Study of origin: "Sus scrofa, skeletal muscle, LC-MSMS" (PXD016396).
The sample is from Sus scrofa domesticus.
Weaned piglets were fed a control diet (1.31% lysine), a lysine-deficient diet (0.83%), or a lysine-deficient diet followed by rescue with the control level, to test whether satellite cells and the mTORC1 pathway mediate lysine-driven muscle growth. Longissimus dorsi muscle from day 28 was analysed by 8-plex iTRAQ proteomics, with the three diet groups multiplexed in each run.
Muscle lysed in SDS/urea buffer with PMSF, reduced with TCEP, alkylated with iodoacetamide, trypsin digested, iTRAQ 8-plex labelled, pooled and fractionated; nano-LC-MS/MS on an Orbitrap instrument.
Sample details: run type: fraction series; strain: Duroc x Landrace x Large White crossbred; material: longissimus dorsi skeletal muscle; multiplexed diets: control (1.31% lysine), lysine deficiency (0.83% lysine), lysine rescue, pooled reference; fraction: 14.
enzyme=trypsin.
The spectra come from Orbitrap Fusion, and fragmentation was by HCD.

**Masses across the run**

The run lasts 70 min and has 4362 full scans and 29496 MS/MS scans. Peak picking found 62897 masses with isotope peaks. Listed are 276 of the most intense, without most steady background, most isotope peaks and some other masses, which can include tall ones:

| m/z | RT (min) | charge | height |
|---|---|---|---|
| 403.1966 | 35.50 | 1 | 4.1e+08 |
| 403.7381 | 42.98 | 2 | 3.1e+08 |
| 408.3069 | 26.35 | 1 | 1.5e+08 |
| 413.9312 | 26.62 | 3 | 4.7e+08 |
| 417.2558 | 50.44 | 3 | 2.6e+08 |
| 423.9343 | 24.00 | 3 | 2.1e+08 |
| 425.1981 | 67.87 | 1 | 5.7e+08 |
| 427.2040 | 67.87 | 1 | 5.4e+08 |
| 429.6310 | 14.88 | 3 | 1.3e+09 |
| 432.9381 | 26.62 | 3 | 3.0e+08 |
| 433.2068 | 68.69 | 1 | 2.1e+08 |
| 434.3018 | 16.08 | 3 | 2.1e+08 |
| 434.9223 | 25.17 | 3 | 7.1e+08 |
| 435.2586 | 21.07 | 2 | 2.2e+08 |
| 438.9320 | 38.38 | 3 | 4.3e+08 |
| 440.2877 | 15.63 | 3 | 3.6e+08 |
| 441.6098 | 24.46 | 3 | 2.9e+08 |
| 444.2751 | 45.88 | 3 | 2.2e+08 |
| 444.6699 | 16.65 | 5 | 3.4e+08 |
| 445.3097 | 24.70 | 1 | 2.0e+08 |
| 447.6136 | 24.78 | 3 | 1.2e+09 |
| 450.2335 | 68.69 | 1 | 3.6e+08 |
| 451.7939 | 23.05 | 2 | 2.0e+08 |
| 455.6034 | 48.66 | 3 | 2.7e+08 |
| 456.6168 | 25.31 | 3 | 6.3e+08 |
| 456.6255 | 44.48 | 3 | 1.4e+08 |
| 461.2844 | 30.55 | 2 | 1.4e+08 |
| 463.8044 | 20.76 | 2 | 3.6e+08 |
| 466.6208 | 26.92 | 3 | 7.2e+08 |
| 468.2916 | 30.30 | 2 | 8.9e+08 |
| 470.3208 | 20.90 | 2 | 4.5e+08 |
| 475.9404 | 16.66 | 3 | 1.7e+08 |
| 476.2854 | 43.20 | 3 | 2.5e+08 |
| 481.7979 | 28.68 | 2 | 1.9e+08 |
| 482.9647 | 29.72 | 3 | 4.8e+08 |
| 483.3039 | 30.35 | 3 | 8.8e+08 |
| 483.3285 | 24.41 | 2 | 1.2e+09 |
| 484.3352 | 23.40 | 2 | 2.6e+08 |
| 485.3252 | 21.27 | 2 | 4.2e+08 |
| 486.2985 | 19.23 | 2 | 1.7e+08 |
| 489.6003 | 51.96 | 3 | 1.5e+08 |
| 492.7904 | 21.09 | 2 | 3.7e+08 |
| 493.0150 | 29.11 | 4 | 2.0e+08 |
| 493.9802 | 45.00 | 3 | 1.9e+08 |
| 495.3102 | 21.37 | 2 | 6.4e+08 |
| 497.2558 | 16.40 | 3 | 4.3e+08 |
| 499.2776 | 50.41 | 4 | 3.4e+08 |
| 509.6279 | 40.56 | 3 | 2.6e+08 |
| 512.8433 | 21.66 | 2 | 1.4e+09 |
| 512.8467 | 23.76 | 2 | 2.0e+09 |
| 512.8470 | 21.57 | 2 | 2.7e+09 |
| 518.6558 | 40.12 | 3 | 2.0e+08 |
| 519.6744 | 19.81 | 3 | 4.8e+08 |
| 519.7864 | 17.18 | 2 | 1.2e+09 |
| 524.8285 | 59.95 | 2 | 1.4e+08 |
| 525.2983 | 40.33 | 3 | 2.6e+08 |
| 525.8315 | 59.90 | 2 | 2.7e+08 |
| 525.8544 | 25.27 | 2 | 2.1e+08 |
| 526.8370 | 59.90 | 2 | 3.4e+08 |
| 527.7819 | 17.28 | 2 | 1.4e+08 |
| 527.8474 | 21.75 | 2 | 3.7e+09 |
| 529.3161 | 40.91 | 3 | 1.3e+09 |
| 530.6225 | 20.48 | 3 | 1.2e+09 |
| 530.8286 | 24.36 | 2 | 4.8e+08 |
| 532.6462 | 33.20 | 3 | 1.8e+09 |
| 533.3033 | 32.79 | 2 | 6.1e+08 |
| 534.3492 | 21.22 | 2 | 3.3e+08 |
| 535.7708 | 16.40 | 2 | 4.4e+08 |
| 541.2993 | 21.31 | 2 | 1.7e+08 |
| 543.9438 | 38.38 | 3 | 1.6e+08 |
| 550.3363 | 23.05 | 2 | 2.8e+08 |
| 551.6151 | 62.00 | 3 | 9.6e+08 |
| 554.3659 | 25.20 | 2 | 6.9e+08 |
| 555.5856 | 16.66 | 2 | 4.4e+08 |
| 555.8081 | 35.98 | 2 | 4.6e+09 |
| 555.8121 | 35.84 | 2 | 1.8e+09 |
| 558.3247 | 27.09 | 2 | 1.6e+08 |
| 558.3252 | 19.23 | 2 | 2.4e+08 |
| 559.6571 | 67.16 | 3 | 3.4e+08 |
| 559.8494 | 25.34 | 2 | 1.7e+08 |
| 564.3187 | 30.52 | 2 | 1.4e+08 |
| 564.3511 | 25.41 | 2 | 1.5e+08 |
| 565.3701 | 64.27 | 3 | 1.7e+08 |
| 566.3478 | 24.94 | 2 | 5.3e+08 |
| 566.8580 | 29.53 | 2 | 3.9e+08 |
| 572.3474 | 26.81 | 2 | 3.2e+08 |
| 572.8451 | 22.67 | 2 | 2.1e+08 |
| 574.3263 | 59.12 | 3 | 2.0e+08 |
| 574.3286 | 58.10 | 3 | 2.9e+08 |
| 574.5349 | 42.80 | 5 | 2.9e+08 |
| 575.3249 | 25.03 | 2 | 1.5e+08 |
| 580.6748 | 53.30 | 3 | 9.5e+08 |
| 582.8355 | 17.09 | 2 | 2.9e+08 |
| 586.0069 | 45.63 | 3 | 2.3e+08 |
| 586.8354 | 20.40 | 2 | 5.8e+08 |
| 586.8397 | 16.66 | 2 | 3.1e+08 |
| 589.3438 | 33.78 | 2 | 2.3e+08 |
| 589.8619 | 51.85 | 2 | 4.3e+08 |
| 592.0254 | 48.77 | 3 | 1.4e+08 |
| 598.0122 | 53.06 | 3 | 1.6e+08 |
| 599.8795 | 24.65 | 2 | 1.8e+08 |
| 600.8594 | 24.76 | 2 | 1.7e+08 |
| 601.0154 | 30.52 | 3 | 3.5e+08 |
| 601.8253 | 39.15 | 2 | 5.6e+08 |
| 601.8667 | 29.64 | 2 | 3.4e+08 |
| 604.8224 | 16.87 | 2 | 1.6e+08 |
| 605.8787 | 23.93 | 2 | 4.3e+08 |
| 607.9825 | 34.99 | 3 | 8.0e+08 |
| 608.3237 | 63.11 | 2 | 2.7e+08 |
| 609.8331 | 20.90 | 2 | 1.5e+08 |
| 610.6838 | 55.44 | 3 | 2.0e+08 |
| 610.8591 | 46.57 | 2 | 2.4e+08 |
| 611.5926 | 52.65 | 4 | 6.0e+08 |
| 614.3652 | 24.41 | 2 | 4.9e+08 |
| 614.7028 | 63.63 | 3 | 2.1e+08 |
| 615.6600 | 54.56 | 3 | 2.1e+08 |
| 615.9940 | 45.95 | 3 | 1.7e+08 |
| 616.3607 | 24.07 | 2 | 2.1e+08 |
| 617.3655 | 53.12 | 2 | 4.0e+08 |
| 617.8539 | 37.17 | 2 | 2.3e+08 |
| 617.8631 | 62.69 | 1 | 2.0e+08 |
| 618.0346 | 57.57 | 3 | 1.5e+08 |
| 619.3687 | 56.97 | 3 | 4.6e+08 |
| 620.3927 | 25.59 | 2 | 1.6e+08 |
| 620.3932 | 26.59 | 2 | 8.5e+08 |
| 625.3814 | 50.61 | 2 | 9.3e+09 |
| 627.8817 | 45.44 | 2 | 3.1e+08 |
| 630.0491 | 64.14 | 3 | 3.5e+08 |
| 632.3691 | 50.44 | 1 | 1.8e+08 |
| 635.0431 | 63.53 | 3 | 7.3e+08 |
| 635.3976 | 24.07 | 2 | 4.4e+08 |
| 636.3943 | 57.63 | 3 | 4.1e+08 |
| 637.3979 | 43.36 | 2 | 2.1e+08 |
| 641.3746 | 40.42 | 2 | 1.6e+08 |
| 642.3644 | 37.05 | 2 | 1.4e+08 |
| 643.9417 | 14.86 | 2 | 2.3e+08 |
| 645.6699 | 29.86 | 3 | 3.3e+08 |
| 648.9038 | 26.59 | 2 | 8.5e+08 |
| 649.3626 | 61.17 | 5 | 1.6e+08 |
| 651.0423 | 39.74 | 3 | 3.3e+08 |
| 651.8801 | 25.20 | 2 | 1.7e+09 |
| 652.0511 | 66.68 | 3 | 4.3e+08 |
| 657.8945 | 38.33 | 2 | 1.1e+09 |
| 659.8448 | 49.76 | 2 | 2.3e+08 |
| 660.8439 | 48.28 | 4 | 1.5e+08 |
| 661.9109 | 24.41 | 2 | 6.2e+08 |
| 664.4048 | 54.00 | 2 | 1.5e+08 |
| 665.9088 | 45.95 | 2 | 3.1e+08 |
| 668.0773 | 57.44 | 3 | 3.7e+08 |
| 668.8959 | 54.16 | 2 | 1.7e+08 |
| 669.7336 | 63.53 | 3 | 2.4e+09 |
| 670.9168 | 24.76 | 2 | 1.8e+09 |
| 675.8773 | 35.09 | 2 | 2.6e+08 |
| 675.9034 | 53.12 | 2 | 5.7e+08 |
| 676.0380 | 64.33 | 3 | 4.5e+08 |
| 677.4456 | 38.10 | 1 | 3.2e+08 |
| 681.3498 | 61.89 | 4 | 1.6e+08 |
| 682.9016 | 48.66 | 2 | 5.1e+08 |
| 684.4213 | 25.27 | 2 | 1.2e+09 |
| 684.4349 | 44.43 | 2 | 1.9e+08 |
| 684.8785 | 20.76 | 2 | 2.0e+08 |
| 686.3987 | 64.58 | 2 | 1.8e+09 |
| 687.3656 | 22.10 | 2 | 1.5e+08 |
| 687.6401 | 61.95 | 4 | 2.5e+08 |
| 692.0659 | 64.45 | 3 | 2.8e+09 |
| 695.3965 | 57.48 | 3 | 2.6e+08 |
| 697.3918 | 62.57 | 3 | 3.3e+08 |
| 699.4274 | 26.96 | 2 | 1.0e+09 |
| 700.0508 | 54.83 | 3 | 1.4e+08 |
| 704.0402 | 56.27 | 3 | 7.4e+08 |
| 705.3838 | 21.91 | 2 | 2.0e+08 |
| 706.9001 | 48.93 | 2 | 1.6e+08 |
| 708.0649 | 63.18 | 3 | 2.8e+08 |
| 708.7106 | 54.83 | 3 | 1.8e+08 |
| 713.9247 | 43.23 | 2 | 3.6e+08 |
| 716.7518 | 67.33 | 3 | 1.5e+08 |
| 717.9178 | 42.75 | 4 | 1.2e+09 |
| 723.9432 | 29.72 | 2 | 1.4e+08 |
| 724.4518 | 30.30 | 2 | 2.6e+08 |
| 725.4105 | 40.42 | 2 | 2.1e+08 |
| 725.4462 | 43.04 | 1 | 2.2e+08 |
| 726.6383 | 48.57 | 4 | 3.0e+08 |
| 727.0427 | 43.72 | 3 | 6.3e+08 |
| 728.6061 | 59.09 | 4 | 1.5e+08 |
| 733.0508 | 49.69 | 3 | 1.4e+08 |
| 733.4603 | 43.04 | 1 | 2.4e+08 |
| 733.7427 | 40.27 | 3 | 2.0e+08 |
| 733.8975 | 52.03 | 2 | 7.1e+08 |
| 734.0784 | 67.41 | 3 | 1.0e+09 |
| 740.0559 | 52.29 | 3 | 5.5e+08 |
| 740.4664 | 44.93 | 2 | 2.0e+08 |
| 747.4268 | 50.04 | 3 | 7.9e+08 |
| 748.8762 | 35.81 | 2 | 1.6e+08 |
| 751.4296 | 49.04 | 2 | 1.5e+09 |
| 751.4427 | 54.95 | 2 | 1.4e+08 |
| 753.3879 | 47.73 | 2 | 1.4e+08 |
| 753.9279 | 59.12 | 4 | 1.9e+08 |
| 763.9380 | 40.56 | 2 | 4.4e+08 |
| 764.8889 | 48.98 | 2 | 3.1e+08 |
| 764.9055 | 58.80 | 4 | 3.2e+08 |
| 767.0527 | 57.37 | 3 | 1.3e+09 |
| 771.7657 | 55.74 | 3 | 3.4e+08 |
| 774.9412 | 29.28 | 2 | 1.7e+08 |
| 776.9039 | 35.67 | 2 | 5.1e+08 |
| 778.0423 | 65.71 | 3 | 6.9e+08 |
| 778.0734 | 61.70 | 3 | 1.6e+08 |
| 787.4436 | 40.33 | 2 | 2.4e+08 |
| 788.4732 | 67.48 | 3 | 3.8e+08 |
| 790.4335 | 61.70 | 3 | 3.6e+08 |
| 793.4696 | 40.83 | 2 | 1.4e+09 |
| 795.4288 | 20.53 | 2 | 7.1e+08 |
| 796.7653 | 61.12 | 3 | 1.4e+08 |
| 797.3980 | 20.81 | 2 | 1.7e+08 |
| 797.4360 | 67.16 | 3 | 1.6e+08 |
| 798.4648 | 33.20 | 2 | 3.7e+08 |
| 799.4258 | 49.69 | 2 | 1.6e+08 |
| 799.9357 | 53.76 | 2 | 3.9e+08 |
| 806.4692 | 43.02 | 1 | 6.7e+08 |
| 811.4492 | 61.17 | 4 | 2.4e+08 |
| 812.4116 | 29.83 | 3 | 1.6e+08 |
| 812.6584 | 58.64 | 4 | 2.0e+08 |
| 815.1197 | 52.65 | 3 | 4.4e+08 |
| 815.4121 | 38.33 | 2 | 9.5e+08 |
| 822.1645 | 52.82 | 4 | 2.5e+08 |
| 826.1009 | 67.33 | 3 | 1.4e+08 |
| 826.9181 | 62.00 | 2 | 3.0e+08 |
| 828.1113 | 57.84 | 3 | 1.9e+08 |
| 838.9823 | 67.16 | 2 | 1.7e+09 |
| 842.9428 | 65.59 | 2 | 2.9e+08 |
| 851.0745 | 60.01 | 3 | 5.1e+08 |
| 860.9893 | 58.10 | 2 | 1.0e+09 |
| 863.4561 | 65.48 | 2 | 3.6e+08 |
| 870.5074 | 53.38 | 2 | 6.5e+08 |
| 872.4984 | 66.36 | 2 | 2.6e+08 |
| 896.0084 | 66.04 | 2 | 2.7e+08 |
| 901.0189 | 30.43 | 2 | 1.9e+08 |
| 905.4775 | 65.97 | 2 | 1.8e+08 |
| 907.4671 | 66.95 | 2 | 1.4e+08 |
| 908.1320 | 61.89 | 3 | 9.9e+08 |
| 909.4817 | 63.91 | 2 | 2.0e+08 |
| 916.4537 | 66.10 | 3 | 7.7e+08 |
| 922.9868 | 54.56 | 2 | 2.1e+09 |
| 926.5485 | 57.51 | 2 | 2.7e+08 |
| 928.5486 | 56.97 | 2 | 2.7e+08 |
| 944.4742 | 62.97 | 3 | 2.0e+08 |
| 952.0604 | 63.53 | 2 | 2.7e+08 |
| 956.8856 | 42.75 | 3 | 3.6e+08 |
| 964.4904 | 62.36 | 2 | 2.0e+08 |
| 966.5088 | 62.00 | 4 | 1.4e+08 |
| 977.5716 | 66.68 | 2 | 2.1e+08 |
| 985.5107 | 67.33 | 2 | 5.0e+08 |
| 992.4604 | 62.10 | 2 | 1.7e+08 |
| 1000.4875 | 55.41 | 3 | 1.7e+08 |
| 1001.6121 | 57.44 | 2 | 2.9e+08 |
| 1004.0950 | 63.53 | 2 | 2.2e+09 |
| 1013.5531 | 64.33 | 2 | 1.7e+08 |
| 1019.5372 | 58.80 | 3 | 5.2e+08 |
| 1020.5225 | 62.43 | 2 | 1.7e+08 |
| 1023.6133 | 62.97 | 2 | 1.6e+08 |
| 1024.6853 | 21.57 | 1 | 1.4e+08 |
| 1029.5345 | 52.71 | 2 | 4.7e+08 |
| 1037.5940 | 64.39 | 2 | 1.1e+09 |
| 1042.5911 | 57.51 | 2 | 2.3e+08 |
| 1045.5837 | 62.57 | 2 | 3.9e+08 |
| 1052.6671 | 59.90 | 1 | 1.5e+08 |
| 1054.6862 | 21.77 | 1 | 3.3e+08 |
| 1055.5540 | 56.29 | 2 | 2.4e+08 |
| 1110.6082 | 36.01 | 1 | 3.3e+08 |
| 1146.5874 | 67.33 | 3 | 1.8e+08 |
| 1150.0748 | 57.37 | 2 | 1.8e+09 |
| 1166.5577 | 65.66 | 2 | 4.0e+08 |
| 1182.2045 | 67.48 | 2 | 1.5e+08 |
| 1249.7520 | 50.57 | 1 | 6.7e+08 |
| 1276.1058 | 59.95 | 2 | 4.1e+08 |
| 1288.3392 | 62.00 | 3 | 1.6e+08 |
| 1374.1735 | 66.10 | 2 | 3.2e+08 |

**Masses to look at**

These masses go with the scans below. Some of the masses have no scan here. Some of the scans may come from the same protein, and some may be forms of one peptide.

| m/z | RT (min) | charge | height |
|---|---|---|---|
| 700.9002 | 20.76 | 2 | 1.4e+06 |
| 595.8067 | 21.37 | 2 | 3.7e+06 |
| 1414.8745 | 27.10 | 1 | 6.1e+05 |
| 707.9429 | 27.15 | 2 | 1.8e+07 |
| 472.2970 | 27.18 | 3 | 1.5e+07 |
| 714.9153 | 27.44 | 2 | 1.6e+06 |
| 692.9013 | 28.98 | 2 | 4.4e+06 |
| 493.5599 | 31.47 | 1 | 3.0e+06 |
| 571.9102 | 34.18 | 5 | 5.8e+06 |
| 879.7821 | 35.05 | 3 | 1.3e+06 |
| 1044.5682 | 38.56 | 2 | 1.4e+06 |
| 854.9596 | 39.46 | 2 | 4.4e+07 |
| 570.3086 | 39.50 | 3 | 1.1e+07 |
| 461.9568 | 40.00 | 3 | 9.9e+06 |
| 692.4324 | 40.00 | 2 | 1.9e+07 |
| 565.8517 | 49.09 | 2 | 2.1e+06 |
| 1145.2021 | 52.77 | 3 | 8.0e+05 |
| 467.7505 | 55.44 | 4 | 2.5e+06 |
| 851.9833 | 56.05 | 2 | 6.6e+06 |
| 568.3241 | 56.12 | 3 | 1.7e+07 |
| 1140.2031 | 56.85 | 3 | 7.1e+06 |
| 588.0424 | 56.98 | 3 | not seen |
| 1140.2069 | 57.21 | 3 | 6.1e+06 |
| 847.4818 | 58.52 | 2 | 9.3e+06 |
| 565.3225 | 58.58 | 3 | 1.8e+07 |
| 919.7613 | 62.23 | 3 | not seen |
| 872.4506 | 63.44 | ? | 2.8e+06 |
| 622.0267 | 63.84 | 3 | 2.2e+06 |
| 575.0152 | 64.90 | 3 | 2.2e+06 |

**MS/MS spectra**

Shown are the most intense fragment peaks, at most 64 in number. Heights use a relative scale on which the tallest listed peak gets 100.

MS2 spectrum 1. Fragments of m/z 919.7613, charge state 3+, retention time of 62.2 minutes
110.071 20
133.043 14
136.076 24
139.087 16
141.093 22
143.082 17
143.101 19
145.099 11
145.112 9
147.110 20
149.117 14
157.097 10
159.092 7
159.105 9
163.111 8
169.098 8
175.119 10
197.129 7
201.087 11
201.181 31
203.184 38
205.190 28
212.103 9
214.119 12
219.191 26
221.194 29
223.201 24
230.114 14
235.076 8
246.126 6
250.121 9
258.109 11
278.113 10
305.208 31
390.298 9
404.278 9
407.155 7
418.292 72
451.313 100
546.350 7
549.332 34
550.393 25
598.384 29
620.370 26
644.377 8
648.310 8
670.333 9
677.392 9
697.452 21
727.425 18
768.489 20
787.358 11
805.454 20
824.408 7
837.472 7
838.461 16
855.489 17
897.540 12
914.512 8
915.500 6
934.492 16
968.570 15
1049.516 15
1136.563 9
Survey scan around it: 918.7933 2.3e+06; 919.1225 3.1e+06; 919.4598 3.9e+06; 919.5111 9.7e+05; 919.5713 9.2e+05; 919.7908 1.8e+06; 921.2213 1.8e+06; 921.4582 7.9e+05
Match: [iTRAQ8plex]-YSDPGPVYDC[Carbamidomethyl]LVWHDGETWR isolated at M+1
Estimated confidence: weak
Alternatives: -
Annotation:
175.119	y1
648.310	y5
670.333	b3
824.408	b5
110.071	imm H
133.043	imm C(cam)
136.076	imm Y
159.092	imm W

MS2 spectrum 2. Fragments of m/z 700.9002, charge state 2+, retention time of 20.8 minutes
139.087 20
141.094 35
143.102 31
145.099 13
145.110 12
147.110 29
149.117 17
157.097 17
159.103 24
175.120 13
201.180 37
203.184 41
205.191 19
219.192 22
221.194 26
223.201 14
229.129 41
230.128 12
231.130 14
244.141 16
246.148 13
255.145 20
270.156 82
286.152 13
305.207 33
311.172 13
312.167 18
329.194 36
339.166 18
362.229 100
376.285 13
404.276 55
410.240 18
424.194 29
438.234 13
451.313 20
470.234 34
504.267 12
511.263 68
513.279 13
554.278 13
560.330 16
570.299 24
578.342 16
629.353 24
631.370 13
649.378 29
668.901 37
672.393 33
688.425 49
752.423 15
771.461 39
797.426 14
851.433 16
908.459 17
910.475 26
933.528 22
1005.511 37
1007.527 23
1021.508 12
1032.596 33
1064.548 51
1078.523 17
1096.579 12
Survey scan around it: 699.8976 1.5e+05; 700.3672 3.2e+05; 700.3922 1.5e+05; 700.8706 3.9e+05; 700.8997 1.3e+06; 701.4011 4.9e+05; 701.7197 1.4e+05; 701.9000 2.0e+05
Match: [iTRAQ8plex]-VSSAP[Oxidation]GMK[iTRAQ8plex]
Estimated confidence: very weak
Alternatives: [iTRAQ8plex]-VSSAPGM[Oxidation]K[iTRAQ8plex] - very weak
The peaks do not settle the modification site.
Annotation for the leading candidate:
451.313	y1
752.423	y4
404.276	b1
578.342	b3
649.378	b4
560.330	b3-H2O
631.370	b4-H2O
376.285	a1

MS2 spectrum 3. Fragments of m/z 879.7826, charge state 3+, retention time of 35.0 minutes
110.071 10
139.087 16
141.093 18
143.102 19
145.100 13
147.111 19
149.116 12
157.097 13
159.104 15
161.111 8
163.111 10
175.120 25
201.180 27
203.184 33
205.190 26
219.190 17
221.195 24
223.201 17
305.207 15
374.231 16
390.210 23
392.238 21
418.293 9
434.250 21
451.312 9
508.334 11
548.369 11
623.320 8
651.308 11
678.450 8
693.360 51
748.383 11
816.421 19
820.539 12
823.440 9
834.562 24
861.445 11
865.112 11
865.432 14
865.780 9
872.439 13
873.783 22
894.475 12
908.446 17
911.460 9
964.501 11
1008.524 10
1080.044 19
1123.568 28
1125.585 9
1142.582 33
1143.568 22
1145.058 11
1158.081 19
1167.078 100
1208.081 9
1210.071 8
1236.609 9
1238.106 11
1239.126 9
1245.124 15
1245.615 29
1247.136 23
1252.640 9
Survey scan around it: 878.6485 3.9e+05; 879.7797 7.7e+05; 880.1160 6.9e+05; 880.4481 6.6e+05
Match: [iTRAQ8plex]-SSGSSLAGTAESRPQTPLSEASGR
Estimated confidence: very strong
Alternatives: -
Annotation:
175.120	y1
390.210	y4
816.421	y8
1142.582	y11
693.360	y13 2+
872.439	y17 2+
964.501	y19 2+
1080.044	y22 2+
392.238	b1
623.320	b4
823.440	b6
894.475	b7
1123.568	b10
1252.640	b11
748.383	b13 2+
911.460	b16 2+
873.783	p-H2O 3+

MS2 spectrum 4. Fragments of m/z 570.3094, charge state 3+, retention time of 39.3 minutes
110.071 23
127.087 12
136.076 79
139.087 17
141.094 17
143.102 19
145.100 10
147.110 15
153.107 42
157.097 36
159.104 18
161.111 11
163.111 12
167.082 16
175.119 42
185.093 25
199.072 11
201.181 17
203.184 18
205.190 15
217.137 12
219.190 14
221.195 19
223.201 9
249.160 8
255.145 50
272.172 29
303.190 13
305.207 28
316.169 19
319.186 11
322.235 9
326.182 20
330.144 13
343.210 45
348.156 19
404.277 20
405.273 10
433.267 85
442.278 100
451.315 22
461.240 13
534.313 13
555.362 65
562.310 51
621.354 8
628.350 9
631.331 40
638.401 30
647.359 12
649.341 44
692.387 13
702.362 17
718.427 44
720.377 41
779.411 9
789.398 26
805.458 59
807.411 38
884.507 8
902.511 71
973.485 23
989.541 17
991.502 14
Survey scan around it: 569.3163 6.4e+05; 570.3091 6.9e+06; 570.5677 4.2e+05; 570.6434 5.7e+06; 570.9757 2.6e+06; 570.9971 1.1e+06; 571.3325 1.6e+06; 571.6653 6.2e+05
Match: [iTRAQ8plex]-QESASPSYLVAPR
Estimated confidence: very strong
Alternatives: -
Annotation:
175.119	y1
272.172	y2
343.210	y3
442.278	y4
555.362	y5
718.427	y6
805.458	y7
902.511	y8
989.541	y9
433.267	b1
562.310	b2
649.341	b3
720.377	b4
807.411	b5
991.502	b7
255.145	y2-NH3
326.182	y3-NH3
884.507	y8-H2O
631.331	b3-H2O
789.398	b5-H2O
973.485	b7-H2O
405.273	a1
534.313	a2
621.354	a3
692.387	a4
157.097	SP-CO internal
167.082	SP-H2O internal
185.093	SP internal
330.144	PSY-H2O internal
348.156	PSY internal
461.240	PSYL internal
136.076	imm Y

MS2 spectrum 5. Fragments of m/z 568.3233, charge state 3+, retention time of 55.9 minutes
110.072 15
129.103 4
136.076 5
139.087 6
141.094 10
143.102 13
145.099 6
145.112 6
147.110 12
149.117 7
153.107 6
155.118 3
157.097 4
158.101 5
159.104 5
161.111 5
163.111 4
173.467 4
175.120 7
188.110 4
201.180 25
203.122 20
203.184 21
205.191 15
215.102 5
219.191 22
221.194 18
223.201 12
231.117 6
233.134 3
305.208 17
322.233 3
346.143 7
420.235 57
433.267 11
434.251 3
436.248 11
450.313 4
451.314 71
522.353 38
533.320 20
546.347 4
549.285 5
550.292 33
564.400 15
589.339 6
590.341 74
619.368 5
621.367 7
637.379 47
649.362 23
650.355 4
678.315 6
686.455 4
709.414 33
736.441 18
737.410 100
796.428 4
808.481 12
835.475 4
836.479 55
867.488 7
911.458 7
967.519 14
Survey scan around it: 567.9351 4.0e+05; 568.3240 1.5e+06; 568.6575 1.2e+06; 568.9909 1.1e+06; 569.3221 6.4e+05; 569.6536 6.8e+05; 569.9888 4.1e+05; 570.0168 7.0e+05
Match: [iTRAQ8plex]-DIGFVMVDAK[iTRAQ8plex]
Estimated confidence: very strong
Alternatives: -
Annotation:
451.314	y1
522.353	y2
637.379	y3
736.441	y4
867.488	y5
434.251	y5 2+
420.235	b1
533.320	b2
590.341	b3
737.410	b4
836.479	b5
967.519	b6
619.368	y3-H2O
709.414	a4
808.481	a5
203.122	VM-CO internal
215.102	VD internal
231.117	VM internal
346.143	MVD internal

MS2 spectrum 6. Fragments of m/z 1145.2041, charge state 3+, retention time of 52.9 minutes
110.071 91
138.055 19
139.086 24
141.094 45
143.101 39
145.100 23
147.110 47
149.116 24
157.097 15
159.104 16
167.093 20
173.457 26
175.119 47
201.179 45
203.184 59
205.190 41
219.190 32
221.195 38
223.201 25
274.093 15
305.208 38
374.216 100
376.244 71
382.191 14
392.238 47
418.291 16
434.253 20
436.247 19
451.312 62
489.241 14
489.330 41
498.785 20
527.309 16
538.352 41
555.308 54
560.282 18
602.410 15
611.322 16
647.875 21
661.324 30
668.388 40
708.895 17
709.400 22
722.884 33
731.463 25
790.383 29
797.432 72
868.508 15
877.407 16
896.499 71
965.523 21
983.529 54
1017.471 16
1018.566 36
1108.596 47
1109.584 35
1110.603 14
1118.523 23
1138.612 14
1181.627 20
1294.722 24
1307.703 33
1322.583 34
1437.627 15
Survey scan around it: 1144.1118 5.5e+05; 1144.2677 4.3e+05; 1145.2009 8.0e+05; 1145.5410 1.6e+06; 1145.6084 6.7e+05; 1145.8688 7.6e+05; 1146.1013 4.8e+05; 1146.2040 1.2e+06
Match: [iTRAQ8plex]-SYIEVSPGLGHM[Oxidation]TQQNGFTGMSETADAQR isolated at M+1
Estimated confidence: weak
Alternatives: [iTRAQ8plex]-SYIEVSPGLGHMTQQNGFTGM[Oxidation]SETADAQR isolated at M+1 - weak; [iTRAQ8plex]-SYIEVSPGLGHMTQQN[Deamidated]GFTGM[Oxidation]SETADAQR - very weak
Annotation for the leading candidate:
175.119	y1
374.216	y3
489.241	y4
560.282	y5
661.324	y6
790.383	y7
877.407	y8
392.238	b1
555.308	b2
668.388	b3
797.432	b4
896.499	b5
983.529	b6
1307.703	b10
722.884	b11 2+
965.523	b6-H2O
527.309	a2
868.508	a5
110.071	imm H

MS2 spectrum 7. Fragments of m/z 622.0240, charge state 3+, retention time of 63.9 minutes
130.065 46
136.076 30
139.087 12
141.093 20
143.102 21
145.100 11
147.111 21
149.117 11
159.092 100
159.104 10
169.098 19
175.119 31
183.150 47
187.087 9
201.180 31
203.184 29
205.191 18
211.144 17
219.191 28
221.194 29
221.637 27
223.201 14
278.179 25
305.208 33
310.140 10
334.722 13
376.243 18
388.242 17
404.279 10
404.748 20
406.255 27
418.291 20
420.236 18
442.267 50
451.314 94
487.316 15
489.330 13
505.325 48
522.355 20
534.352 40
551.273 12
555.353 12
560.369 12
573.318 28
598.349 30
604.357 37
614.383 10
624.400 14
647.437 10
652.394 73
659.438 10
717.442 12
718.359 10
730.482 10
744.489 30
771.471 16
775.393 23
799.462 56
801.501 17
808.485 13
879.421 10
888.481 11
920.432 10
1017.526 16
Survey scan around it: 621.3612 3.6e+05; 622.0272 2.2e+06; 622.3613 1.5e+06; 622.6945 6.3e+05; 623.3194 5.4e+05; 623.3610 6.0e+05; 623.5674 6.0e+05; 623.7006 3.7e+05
Match: [iTRAQ8plex]-TVFFWAPIM[Oxidation]K[iTRAQ8plex]
Estimated confidence: very strong
Alternatives: -
Annotation:
451.314	y1
598.349	y2
808.485	y4
404.748	y4 2+
406.255	b1
505.325	b2
652.394	b3
799.462	b4
534.352	y2-CH4SO
647.437	y3-CH4SO
744.489	y4-CH4SO
487.316	b2-H2O
624.400	a3
159.092	imm W

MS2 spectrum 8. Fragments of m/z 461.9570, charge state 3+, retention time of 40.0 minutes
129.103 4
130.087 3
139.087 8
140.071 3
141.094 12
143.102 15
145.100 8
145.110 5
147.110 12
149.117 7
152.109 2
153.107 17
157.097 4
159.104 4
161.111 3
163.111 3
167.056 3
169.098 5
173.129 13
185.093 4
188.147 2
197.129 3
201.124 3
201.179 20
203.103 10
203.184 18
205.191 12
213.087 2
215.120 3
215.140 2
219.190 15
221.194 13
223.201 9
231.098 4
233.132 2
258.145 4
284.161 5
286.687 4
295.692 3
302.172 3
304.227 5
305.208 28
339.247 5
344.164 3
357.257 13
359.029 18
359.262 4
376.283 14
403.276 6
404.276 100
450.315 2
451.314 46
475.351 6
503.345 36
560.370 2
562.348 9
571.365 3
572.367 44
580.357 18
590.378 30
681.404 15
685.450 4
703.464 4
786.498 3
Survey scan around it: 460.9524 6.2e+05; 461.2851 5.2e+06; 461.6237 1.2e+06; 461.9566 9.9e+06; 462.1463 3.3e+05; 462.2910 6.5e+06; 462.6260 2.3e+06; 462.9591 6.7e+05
Match: [iTRAQ8plex]-VVSLTEK[iTRAQ8plex]
Estimated confidence: very strong
Alternatives: -
Annotation:
451.314	y1
580.357	y2
681.404	y3
404.276	b1
503.345	b2
590.378	b3
703.464	b4
562.348	y2-H2O
572.367	b3-H2O
685.450	b4-H2O
786.498	b5-H2O
376.283	a1
475.351	a2
203.103	TE-CO internal
213.087	TE-H2O internal
231.098	TE internal
305.208	tag ion

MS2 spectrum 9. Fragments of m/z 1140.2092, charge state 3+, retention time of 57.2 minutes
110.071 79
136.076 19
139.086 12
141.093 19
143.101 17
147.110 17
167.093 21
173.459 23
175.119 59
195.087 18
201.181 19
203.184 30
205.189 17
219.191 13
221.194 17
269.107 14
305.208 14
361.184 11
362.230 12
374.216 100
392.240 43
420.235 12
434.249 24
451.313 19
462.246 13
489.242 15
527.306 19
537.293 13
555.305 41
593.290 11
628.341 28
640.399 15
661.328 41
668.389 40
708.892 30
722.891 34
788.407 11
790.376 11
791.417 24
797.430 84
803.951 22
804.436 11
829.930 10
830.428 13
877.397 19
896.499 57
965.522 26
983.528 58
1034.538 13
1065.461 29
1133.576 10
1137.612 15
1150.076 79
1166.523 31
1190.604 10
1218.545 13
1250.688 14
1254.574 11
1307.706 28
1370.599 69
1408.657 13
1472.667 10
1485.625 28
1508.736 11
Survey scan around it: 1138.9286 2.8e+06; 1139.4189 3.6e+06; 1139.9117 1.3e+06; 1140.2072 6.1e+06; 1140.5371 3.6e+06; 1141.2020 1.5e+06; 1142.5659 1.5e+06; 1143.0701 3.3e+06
Match: [iTRAQ8plex]-SYIEVSPGLGHMTQQN[Deamidated]GFTGMSETADAQR isolated at M+1
Estimated confidence: strong
Alternatives: [iTRAQ8plex]-SYIEVSPGLGHMTQQNGFTGMSETADAQR isolated at M+2 - very weak
The extra dalton could be deamidation or an isotope peak.
Annotation for the leading candidate:
175.119	y1
374.216	y3
489.242	y4
661.328	y6
790.376	y7
877.397	y8
1065.461	y10
1166.523	y11
1370.599	y13
1485.625	y14
392.240	b1
555.305	b2
668.389	b3
797.430	b4
896.499	b5
983.528	b6
1137.612	b8
1250.688	b9
1307.706	b10
722.891	b11 2+
788.407	b12 2+
537.293	b2-H2O
965.522	b6-H2O
829.930	b13-H2O 2+
527.306	a2
640.399	a3
167.093	GH-CO internal
195.087	GH internal
269.107	HM internal
462.246	PGLGH internal
593.290	PGLGHM internal
110.071	imm H
136.076	imm Y
830.428	b13-H2O 2+ 13C

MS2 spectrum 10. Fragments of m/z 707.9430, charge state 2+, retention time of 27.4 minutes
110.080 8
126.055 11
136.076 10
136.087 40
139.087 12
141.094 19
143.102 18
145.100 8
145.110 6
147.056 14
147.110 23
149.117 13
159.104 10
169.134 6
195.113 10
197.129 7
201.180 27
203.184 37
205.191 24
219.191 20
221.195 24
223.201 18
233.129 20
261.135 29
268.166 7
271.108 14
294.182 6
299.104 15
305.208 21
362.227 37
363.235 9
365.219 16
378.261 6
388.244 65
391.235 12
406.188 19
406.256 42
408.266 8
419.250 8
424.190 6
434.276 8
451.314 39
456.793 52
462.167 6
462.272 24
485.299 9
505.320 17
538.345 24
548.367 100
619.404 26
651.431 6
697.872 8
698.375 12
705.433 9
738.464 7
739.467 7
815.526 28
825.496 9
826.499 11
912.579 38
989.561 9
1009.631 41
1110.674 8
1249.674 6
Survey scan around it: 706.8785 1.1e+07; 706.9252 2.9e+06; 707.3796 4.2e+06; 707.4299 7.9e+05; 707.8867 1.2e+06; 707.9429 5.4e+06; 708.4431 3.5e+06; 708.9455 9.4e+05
Match: [iTRAQ8plex]-TPPPVAPK[iTRAQ8plex]
Estimated confidence: very strong
Alternatives: -
Annotation:
451.314	y1
548.367	y2
619.404	y3
815.526	y5
408.266	y5 2+
912.579	y6
456.793	y6 2+
1009.631	y7
505.320	y7 2+
406.256	b1
485.299	b2-H2O
378.261	a1
268.166	PVA internal
294.182	PPV internal
365.219	PPVA internal
391.235	PPPV internal
462.272	PPPVA internal

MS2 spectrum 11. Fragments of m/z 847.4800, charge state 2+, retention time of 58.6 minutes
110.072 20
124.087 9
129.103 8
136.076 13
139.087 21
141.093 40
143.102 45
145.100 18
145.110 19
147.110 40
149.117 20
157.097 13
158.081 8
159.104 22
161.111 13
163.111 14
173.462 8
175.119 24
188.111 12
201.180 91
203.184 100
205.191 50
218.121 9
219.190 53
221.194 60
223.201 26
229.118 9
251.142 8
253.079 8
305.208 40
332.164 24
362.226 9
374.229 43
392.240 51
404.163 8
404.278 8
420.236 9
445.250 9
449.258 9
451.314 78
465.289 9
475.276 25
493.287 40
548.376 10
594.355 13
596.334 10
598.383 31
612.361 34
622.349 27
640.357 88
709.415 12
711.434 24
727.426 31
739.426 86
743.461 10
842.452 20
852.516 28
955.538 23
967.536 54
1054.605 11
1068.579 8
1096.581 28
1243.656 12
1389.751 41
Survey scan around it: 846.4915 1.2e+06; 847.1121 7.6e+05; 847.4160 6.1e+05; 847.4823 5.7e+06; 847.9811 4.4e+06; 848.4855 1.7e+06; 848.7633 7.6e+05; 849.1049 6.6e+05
Match: [iTRAQ8plex]-STFVLDEFK[iTRAQ8plex]
Estimated confidence: very strong
Alternatives: -
Annotation:
451.314	y1
598.383	y2
727.426	y3
842.452	y4
955.538	y5
1054.605	y6
392.240	b1
493.287	b2
640.357	b3
739.426	b4
852.516	b5
967.536	b6
1096.581	b7
1243.656	b8
709.415	y3-H2O
475.276	b2-H2O
622.349	b3-H2O
465.289	a2
612.361	a3
711.434	a4
1068.579	a7

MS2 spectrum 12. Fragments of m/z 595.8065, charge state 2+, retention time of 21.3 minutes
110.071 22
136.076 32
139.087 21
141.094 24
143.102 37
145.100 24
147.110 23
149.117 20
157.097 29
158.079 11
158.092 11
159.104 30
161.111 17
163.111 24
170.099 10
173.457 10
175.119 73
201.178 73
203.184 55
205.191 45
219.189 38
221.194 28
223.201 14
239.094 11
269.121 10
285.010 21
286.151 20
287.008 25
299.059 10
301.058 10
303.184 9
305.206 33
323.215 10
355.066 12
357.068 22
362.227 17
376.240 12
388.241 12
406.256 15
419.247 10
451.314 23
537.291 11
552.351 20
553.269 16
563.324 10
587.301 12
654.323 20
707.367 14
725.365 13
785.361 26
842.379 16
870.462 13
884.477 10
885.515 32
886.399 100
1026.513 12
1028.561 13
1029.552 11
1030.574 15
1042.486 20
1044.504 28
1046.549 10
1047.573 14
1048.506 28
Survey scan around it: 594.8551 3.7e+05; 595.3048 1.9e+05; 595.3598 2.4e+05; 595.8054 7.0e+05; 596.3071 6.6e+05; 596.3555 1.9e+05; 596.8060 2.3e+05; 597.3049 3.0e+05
Match: [iTRAQ8plex]-TMTSYQR
Estimated confidence: strong
Alternatives: -
Annotation:
175.119	y1
553.269	y4
654.323	y5
785.361	y6
406.256	b1
537.291	b2
158.092	y1-NH3
286.151	y2-NH3
707.367	b4-H2O
587.301	p-NH3 2+
136.076	imm Y

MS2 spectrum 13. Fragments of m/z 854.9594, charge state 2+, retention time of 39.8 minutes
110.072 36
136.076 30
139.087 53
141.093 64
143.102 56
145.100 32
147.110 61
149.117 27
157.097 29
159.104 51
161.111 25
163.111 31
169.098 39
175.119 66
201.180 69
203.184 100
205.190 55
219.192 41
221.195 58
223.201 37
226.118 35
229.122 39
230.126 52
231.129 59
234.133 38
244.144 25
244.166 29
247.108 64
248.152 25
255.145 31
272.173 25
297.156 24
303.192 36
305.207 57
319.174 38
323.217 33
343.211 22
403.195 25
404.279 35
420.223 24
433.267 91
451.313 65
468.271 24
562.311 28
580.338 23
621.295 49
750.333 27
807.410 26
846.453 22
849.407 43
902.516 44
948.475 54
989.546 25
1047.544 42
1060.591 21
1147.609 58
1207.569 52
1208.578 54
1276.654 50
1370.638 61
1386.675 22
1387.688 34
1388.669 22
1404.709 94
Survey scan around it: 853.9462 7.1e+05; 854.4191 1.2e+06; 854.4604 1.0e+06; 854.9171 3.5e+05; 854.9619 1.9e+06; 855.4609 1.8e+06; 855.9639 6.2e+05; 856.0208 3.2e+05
Same neutral mass as scan 4, in a different charge state. Recurring here: scan 4's b1, b2, b5, y1, y2, y3, y8 and y9.
Match: [iTRAQ8plex]-QESASPSYLVAPR
Estimated confidence: very strong
Alternatives: -
Annotation:
175.119	y1
272.173	y2
343.211	y3
902.516	y8
989.546	y9
1060.591	y10
1147.609	y11
1276.654	y12
433.267	b1
562.311	b2
807.410	b5
255.145	y2-NH3
846.453	p-NH3 2+
136.076	imm Y

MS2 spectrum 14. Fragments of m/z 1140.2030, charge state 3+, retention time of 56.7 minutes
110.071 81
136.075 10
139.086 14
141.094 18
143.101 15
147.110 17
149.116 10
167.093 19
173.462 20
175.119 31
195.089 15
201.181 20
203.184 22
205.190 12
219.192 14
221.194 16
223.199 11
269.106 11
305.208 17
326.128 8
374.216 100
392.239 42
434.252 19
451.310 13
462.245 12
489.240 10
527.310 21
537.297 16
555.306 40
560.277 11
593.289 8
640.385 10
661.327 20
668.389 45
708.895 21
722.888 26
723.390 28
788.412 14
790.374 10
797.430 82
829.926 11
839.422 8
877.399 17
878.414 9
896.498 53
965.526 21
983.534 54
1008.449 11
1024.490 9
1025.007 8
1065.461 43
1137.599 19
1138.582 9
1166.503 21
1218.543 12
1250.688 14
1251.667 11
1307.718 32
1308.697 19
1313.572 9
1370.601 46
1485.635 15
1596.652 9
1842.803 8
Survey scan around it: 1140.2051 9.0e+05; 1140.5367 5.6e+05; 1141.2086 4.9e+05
Match: [iTRAQ8plex]-SYIEVSPGLGHMTQQN[Deamidated]GFTGMSETADAQR isolated at M+1
Estimated confidence: strong
Alternatives: -
Annotation:
175.119	y1
374.216	y3
489.240	y4
560.277	y5
661.327	y6
790.374	y7
877.399	y8
1008.449	y9
1065.461	y10
1166.503	y11
1313.572	y12
1370.601	y13
1485.635	y14
1842.803	y17
392.239	b1
555.306	b2
668.389	b3
797.430	b4
896.498	b5
983.534	b6
1137.599	b8
1250.688	b9
1307.718	b10
722.888	b11 2+
788.412	b12 2+
1024.490	b16 2+
1596.652	y15-NH3
537.297	b2-H2O
965.526	b6-H2O
829.926	b13-H2O 2+
527.310	a2
640.385	a3
167.093	GH-CO internal
195.089	GH internal
269.106	HM internal
326.128	GHM internal
462.245	PGLGH internal
593.289	PGLGHM internal
110.071	imm H
136.075	imm Y
723.390	b11 2+ 13C

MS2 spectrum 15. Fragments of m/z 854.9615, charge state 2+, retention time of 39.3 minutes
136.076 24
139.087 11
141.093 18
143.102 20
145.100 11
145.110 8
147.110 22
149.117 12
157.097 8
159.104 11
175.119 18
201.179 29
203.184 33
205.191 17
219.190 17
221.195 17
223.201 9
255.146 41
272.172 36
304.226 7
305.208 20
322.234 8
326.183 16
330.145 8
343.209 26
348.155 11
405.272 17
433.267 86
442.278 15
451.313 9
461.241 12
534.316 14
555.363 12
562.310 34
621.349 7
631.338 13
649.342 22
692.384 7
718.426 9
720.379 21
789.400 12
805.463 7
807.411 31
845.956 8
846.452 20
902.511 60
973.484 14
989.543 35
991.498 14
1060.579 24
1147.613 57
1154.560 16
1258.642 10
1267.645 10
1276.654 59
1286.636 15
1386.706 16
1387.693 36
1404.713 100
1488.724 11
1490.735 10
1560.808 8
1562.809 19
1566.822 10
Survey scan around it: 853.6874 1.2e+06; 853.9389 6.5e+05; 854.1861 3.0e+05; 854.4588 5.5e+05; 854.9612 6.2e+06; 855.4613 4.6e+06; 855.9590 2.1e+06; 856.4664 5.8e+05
Same neutral mass as scan 4, in a different charge state and at about the same time. Recurring here: that scan's y2, y3, y4, y5, y6, y7, y8 and y9.
Match: [iTRAQ8plex]-QESASPSYLVAPR
Estimated confidence: very strong
Alternatives: -
Annotation:
175.119	y1
272.172	y2
343.209	y3
442.278	y4
555.363	y5
718.426	y6
805.463	y7
902.511	y8
989.543	y9
1060.579	y10
1147.613	y11
1276.654	y12
433.267	b1
562.310	b2
649.342	b3
720.379	b4
807.411	b5
991.498	b7
1154.560	b8
1267.645	b9
255.146	y2-NH3
326.183	y3-NH3
1258.642	y12-H2O
631.338	b3-H2O
789.400	b5-H2O
973.484	b7-H2O
405.272	a1
534.316	a2
621.349	a3
692.384	a4
845.956	p-H2O 2+
846.452	p-NH3 2+
330.145	PSY-H2O internal
348.155	PSY internal
461.241	PSYL internal
136.076	imm Y

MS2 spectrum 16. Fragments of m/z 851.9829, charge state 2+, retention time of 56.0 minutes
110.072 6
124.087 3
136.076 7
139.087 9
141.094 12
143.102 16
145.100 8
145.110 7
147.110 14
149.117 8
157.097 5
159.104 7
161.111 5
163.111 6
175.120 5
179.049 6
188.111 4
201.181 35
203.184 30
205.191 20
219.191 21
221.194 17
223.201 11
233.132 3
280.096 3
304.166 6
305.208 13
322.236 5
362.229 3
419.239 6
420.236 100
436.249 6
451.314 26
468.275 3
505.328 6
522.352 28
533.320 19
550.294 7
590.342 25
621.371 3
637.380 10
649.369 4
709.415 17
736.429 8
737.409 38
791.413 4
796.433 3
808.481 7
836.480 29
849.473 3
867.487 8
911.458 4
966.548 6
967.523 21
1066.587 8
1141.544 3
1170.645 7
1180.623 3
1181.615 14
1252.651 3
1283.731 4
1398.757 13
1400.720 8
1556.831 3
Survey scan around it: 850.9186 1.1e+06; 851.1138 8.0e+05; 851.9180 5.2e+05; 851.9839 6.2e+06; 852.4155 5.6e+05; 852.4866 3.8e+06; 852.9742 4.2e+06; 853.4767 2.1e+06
Same neutral mass as scan 5, in a different charge state and at about the same time. The peaks in common include scan 5's b3, b4, b5, b6, y1, y2, y3 and y5.
Match: [iTRAQ8plex]-DIGFVMVDAK[iTRAQ8plex]
Estimated confidence: very strong
Alternatives: -
Annotation:
451.314	y1
522.352	y2
637.380	y3
867.487	y5
966.548	y6
1170.645	y8
1283.731	y9
420.236	b1
533.320	b2
590.342	b3
737.409	b4
836.480	b5
967.523	b6
1066.587	b7
1181.615	b8
1252.651	b9
849.473	y5-H2O
505.328	a2
709.415	a4
808.481	a5
304.166	GFV internal

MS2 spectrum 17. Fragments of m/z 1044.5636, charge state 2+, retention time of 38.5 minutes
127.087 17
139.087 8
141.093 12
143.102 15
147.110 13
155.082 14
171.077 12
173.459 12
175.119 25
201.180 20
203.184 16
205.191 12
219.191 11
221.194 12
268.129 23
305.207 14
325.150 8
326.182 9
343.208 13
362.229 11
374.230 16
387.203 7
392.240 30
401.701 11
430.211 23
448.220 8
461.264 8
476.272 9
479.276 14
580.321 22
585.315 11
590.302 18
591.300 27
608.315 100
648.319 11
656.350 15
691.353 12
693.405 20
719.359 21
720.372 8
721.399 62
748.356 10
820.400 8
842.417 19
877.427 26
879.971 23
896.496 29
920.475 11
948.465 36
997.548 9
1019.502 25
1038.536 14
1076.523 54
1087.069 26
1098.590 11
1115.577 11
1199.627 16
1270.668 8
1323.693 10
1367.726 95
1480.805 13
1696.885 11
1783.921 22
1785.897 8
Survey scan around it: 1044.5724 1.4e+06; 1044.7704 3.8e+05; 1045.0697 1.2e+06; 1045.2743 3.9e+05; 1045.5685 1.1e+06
Match: [iTRAQ8plex]-SSELPATTTPSVAAQPAR
Estimated confidence: very strong
Alternatives: -
Annotation:
175.119	y1
343.208	y3
896.496	y9
997.548	y10
1098.590	y11
1199.627	y12
1270.668	y13
1367.726	y14
1480.805	y15
1696.885	y17
392.240	b1
479.276	b2
608.315	b3
721.399	b4
326.182	y3-NH3
461.264	b2-H2O
590.302	b3-H2O
580.321	a3
693.405	a4

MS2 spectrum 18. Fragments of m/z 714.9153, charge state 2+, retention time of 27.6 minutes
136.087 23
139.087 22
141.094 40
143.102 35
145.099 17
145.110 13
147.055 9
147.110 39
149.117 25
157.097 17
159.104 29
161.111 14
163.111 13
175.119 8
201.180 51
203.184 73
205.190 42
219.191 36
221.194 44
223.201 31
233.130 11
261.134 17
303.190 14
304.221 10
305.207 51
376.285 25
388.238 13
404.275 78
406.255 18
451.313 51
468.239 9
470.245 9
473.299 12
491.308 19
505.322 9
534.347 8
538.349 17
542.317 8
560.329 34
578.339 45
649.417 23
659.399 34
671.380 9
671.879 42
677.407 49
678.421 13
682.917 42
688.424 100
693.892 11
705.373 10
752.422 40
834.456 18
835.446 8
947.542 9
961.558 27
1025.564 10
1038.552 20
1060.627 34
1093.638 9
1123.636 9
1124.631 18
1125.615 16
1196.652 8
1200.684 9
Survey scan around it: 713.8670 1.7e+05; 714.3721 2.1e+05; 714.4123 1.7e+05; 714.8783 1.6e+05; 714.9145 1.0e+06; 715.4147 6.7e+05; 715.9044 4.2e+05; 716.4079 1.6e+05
Match: [iTRAQ8plex]-VSSVPGM[Oxidation]K[iTRAQ8plex]
Estimated confidence: moderate
Alternatives: -
Annotation:
451.313	y1
752.422	y4
404.275	b1
491.308	b2
578.339	b3
677.407	b4
534.347	y2-CH4SO
688.424	y4-CH4SO
834.456	y5-NH3
961.558	y7-CH4SO
473.299	b2-H2O
560.329	b3-H2O
659.399	b4-H2O
376.285	a1
649.417	a4
682.917	p-CH4SO 2+

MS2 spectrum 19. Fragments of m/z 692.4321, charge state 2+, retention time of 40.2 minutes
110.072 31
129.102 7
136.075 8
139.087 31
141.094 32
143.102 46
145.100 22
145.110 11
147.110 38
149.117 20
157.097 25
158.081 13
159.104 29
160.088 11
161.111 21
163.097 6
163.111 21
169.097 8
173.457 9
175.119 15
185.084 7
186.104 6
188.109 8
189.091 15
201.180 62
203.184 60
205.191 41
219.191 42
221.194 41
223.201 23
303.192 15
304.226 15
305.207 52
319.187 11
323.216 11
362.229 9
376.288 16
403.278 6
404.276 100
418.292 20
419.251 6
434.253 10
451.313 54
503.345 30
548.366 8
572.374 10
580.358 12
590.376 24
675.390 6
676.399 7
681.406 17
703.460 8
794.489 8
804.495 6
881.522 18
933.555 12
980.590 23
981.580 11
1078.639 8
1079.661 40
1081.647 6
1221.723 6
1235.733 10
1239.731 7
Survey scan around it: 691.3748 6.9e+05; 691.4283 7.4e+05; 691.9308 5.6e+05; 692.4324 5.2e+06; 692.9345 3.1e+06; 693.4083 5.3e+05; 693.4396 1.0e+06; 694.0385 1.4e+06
Same neutral mass as scan 8, at another charge and at about the same time. The peaks in common include that scan's b1, b2, b3, b4, y1, y2 and y3.
Match: [iTRAQ8plex]-VVSLTEK[iTRAQ8plex]
Estimated confidence: very strong
Alternatives: -
Annotation:
451.313	y1
580.358	y2
681.406	y3
794.489	y4
881.522	y5
980.590	y6
404.276	b1
503.345	b2
590.376	b3
703.460	b4
804.495	b5
933.555	b6
572.374	b3-H2O
376.288	a1

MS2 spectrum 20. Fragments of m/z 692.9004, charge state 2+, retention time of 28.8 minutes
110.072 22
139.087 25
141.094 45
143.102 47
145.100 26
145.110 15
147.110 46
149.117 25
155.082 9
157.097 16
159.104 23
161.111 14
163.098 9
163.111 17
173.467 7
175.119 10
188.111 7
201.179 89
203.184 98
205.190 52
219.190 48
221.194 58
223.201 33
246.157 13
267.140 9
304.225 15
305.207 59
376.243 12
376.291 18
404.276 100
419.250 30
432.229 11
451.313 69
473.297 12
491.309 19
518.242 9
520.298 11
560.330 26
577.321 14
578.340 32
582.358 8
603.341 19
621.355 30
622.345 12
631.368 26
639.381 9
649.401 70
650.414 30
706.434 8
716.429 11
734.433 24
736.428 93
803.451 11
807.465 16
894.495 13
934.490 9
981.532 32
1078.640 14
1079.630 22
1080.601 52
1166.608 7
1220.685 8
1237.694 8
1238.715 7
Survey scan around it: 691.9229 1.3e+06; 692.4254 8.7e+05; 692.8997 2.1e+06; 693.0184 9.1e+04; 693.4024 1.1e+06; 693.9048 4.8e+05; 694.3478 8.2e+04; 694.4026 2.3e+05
Match: [iTRAQ8plex]-VSSAPGMK[iTRAQ8plex]
Estimated confidence: very strong
Alternatives: -
Annotation:
451.313	y1
582.358	y2
639.381	y3
736.428	y4
807.465	y5
894.495	y6
981.532	y7
404.276	b1
491.309	b2
578.340	b3
803.451	b6
934.490	b7
622.345	y3-NH3
473.297	b2-H2O
560.330	b3-H2O
631.368	b4-H2O

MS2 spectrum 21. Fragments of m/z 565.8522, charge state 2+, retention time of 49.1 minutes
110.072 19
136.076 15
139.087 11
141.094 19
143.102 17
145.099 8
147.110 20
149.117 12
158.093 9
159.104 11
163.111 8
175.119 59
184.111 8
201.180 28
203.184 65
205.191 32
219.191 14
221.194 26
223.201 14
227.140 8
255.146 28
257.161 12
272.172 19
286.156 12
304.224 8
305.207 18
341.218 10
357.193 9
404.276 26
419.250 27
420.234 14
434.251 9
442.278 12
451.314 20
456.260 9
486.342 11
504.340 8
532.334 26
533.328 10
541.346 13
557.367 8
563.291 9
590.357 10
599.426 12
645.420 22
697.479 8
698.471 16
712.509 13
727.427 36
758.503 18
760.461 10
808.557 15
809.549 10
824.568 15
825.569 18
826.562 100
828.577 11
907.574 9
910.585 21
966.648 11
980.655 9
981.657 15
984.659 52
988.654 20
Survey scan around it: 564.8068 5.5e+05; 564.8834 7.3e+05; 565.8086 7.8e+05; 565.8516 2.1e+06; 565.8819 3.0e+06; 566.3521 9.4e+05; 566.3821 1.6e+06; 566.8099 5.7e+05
Match: [iTRAQ8plex]-VWVAVPR
Estimated confidence: strong
Alternatives: -
Annotation:
175.119	y1
272.172	y2
442.278	y4
541.346	y5
727.427	y6
404.276	b1
590.357	b2
760.461	b4
158.093	y1-NH3
255.146	y2-NH3

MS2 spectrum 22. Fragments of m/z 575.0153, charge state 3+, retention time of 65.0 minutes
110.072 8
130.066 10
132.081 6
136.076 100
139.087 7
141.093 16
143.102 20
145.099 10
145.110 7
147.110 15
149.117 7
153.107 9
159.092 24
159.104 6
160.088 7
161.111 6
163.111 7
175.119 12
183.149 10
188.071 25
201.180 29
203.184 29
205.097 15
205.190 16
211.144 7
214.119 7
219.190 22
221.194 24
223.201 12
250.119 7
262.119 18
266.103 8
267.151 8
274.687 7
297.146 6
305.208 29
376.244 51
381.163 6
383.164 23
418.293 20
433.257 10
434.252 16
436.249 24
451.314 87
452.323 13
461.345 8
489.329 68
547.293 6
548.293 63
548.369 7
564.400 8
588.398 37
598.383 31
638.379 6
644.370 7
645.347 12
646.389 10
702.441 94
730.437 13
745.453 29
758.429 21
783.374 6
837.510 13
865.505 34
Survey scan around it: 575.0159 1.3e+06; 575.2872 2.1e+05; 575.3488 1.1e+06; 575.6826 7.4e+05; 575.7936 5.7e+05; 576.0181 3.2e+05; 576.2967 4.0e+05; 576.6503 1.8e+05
Match: [iTRAQ8plex]-ALVNYIFFK[iTRAQ8plex]
Estimated confidence: very strong
Alternatives: -
Annotation:
451.314	y1
598.383	y2
745.453	y3
376.244	b1
489.329	b2
588.398	b3
702.441	b4
865.505	b5
837.510	a5
214.119	VN internal
136.076	imm Y
305.208	tag ion

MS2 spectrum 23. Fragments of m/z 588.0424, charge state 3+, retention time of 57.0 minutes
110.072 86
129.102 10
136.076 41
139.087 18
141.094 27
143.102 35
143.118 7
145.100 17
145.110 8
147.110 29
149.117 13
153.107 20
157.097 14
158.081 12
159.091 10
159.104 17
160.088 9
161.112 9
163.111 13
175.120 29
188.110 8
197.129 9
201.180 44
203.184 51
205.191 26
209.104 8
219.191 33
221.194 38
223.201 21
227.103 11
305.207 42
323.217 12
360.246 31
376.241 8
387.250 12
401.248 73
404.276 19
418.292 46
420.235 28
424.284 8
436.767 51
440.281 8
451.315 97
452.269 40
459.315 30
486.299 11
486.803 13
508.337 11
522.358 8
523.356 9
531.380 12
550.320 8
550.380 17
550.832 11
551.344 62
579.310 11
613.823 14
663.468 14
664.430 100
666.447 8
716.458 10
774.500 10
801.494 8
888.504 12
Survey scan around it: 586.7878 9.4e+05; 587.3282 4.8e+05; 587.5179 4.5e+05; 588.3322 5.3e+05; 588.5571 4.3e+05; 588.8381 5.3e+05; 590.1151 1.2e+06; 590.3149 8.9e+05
Match: [iTRAQ8plex]-FVLHAVQLVK[iTRAQ8plex]
Estimated confidence: very strong
Alternatives: -
Annotation:
451.315	y1
550.380	y2
663.468	y3
551.344	b2
664.430	b3
801.494	b4
401.248	b4 2+
436.767	b5 2+
486.299	b6 2+
774.500	y4-NH3
424.284	a1
523.356	a2
440.281	VQLV internal
110.072	imm H
486.803	b6 2+ 13C

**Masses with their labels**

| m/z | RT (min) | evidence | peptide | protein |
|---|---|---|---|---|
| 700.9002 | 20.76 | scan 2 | [iTRAQ8plex]-VSSAP[Oxidation]GMK[iTRAQ8plex] (only a guess) | a variant or close relative of SYNPO2, if the peptide is right |
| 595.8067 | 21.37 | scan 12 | [iTRAQ8plex]-TMTSYQR | SYNPO2 |
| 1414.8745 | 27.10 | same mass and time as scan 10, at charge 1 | [iTRAQ8plex]-TPPPVAPK[iTRAQ8plex] | SYNPO2 |
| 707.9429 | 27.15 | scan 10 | [iTRAQ8plex]-TPPPVAPK[iTRAQ8plex] | SYNPO2 |
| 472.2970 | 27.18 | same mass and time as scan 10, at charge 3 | [iTRAQ8plex]-TPPPVAPK[iTRAQ8plex] | SYNPO2 |
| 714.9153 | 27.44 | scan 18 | [iTRAQ8plex]-VSSVPGM[Oxidation]K[iTRAQ8plex] (uncertain) | SYNPO2, if the peptide is right |
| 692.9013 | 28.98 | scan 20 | [iTRAQ8plex]-VSSAPGMK[iTRAQ8plex] | a variant or close relative of SYNPO2 |
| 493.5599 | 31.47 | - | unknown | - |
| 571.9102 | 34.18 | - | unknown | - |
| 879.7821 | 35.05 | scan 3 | [iTRAQ8plex]-SSGSSLAGTAESRPQTPLSEASGR | non-specific serine/threonine protein kinase (A0A481B7N0) |
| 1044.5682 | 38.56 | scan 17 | [iTRAQ8plex]-SSELPATTTPSVAAQPAR | non-specific serine/threonine protein kinase (A0A481B7N0) |
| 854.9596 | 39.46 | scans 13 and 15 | [iTRAQ8plex]-QESASPSYLVAPR | SYNPO2 |
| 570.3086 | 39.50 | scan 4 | [iTRAQ8plex]-QESASPSYLVAPR | SYNPO2 |
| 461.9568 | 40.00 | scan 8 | [iTRAQ8plex]-VVSLTEK[iTRAQ8plex] | Calsequestrin (A0A8D0QQC6) |
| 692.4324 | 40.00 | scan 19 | [iTRAQ8plex]-VVSLTEK[iTRAQ8plex] | Calsequestrin (A0A8D0QQC6) |
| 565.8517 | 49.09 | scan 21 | [iTRAQ8plex]-VWVAVPR | non-specific serine/threonine protein kinase (A0A481B7N0) |
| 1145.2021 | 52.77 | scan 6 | [iTRAQ8plex]-SYIEVSPGLGHM[Oxidation]TQQNGFTGMSETADAQR isolated at M+1 (modification uncertain) | SYNPO2 |
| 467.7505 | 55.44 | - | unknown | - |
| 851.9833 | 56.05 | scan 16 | [iTRAQ8plex]-DIGFVMVDAK[iTRAQ8plex] | Calsequestrin (A0A8D0QQC6) |
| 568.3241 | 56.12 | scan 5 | [iTRAQ8plex]-DIGFVMVDAK[iTRAQ8plex] | Calsequestrin (A0A8D0QQC6) |
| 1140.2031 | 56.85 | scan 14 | [iTRAQ8plex]-SYIEVSPGLGHMTQQN[Deamidated]GFTGMSETADAQR isolated at M+1 | SYNPO2 |
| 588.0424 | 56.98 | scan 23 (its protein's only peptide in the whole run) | [iTRAQ8plex]-FVLHAVQLVK[iTRAQ8plex] | Tripeptidyl-peptidase 2 (A0A480XRV7) (rests on one peptide) |
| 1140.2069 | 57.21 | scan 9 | [iTRAQ8plex]-SYIEVSPGLGHMTQQN[Deamidated]GFTGMSETADAQR isolated at M+1 | SYNPO2 |
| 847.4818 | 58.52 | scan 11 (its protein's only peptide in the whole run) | [iTRAQ8plex]-STFVLDEFK[iTRAQ8plex] | EEF1G (rests on one peptide) |
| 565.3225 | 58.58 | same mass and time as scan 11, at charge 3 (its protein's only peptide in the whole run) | [iTRAQ8plex]-STFVLDEFK[iTRAQ8plex] | EEF1G (rests on one peptide) |
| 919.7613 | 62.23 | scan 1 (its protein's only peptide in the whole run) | [iTRAQ8plex]-YSDPGPVYDC[Carbamidomethyl]LVWHDGETWR isolated at M+1 (uncertain) | Tripeptidyl-peptidase 2 (A0A480XRV7), if the peptide is right (rests on one peptide) |
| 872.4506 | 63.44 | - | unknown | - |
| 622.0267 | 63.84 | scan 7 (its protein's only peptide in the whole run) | [iTRAQ8plex]-TVFFWAPIM[Oxidation]K[iTRAQ8plex] | MPC2 (rests on one peptide) |
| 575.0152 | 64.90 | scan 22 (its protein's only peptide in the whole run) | [iTRAQ8plex]-ALVNYIFFK[iTRAQ8plex] | SERPINA1 (rests on one peptide) |

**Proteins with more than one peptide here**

- Scans 3, 17 and 21: 3 peptides of non-specific serine/threonine protein kinase (A0A481B7N0). These scans cover residues 298-321, 1843-1849 and 2130-2147 of its 3205 residues.
- Scans 4, 6, 9, 10, 12, 13, 14, 15 and 20: 5 peptides of Synaptopodin-2 (SYNPO2, A0A4X1V8J5) or of its close relatives. Scans 2 and 18 may belong here too.
- Scans 5, 8, 16 and 19: 2 peptides of Calsequestrin (A0A8D0QQC6). These scans cover residues 34-40 and 88-97 of its 415 residues.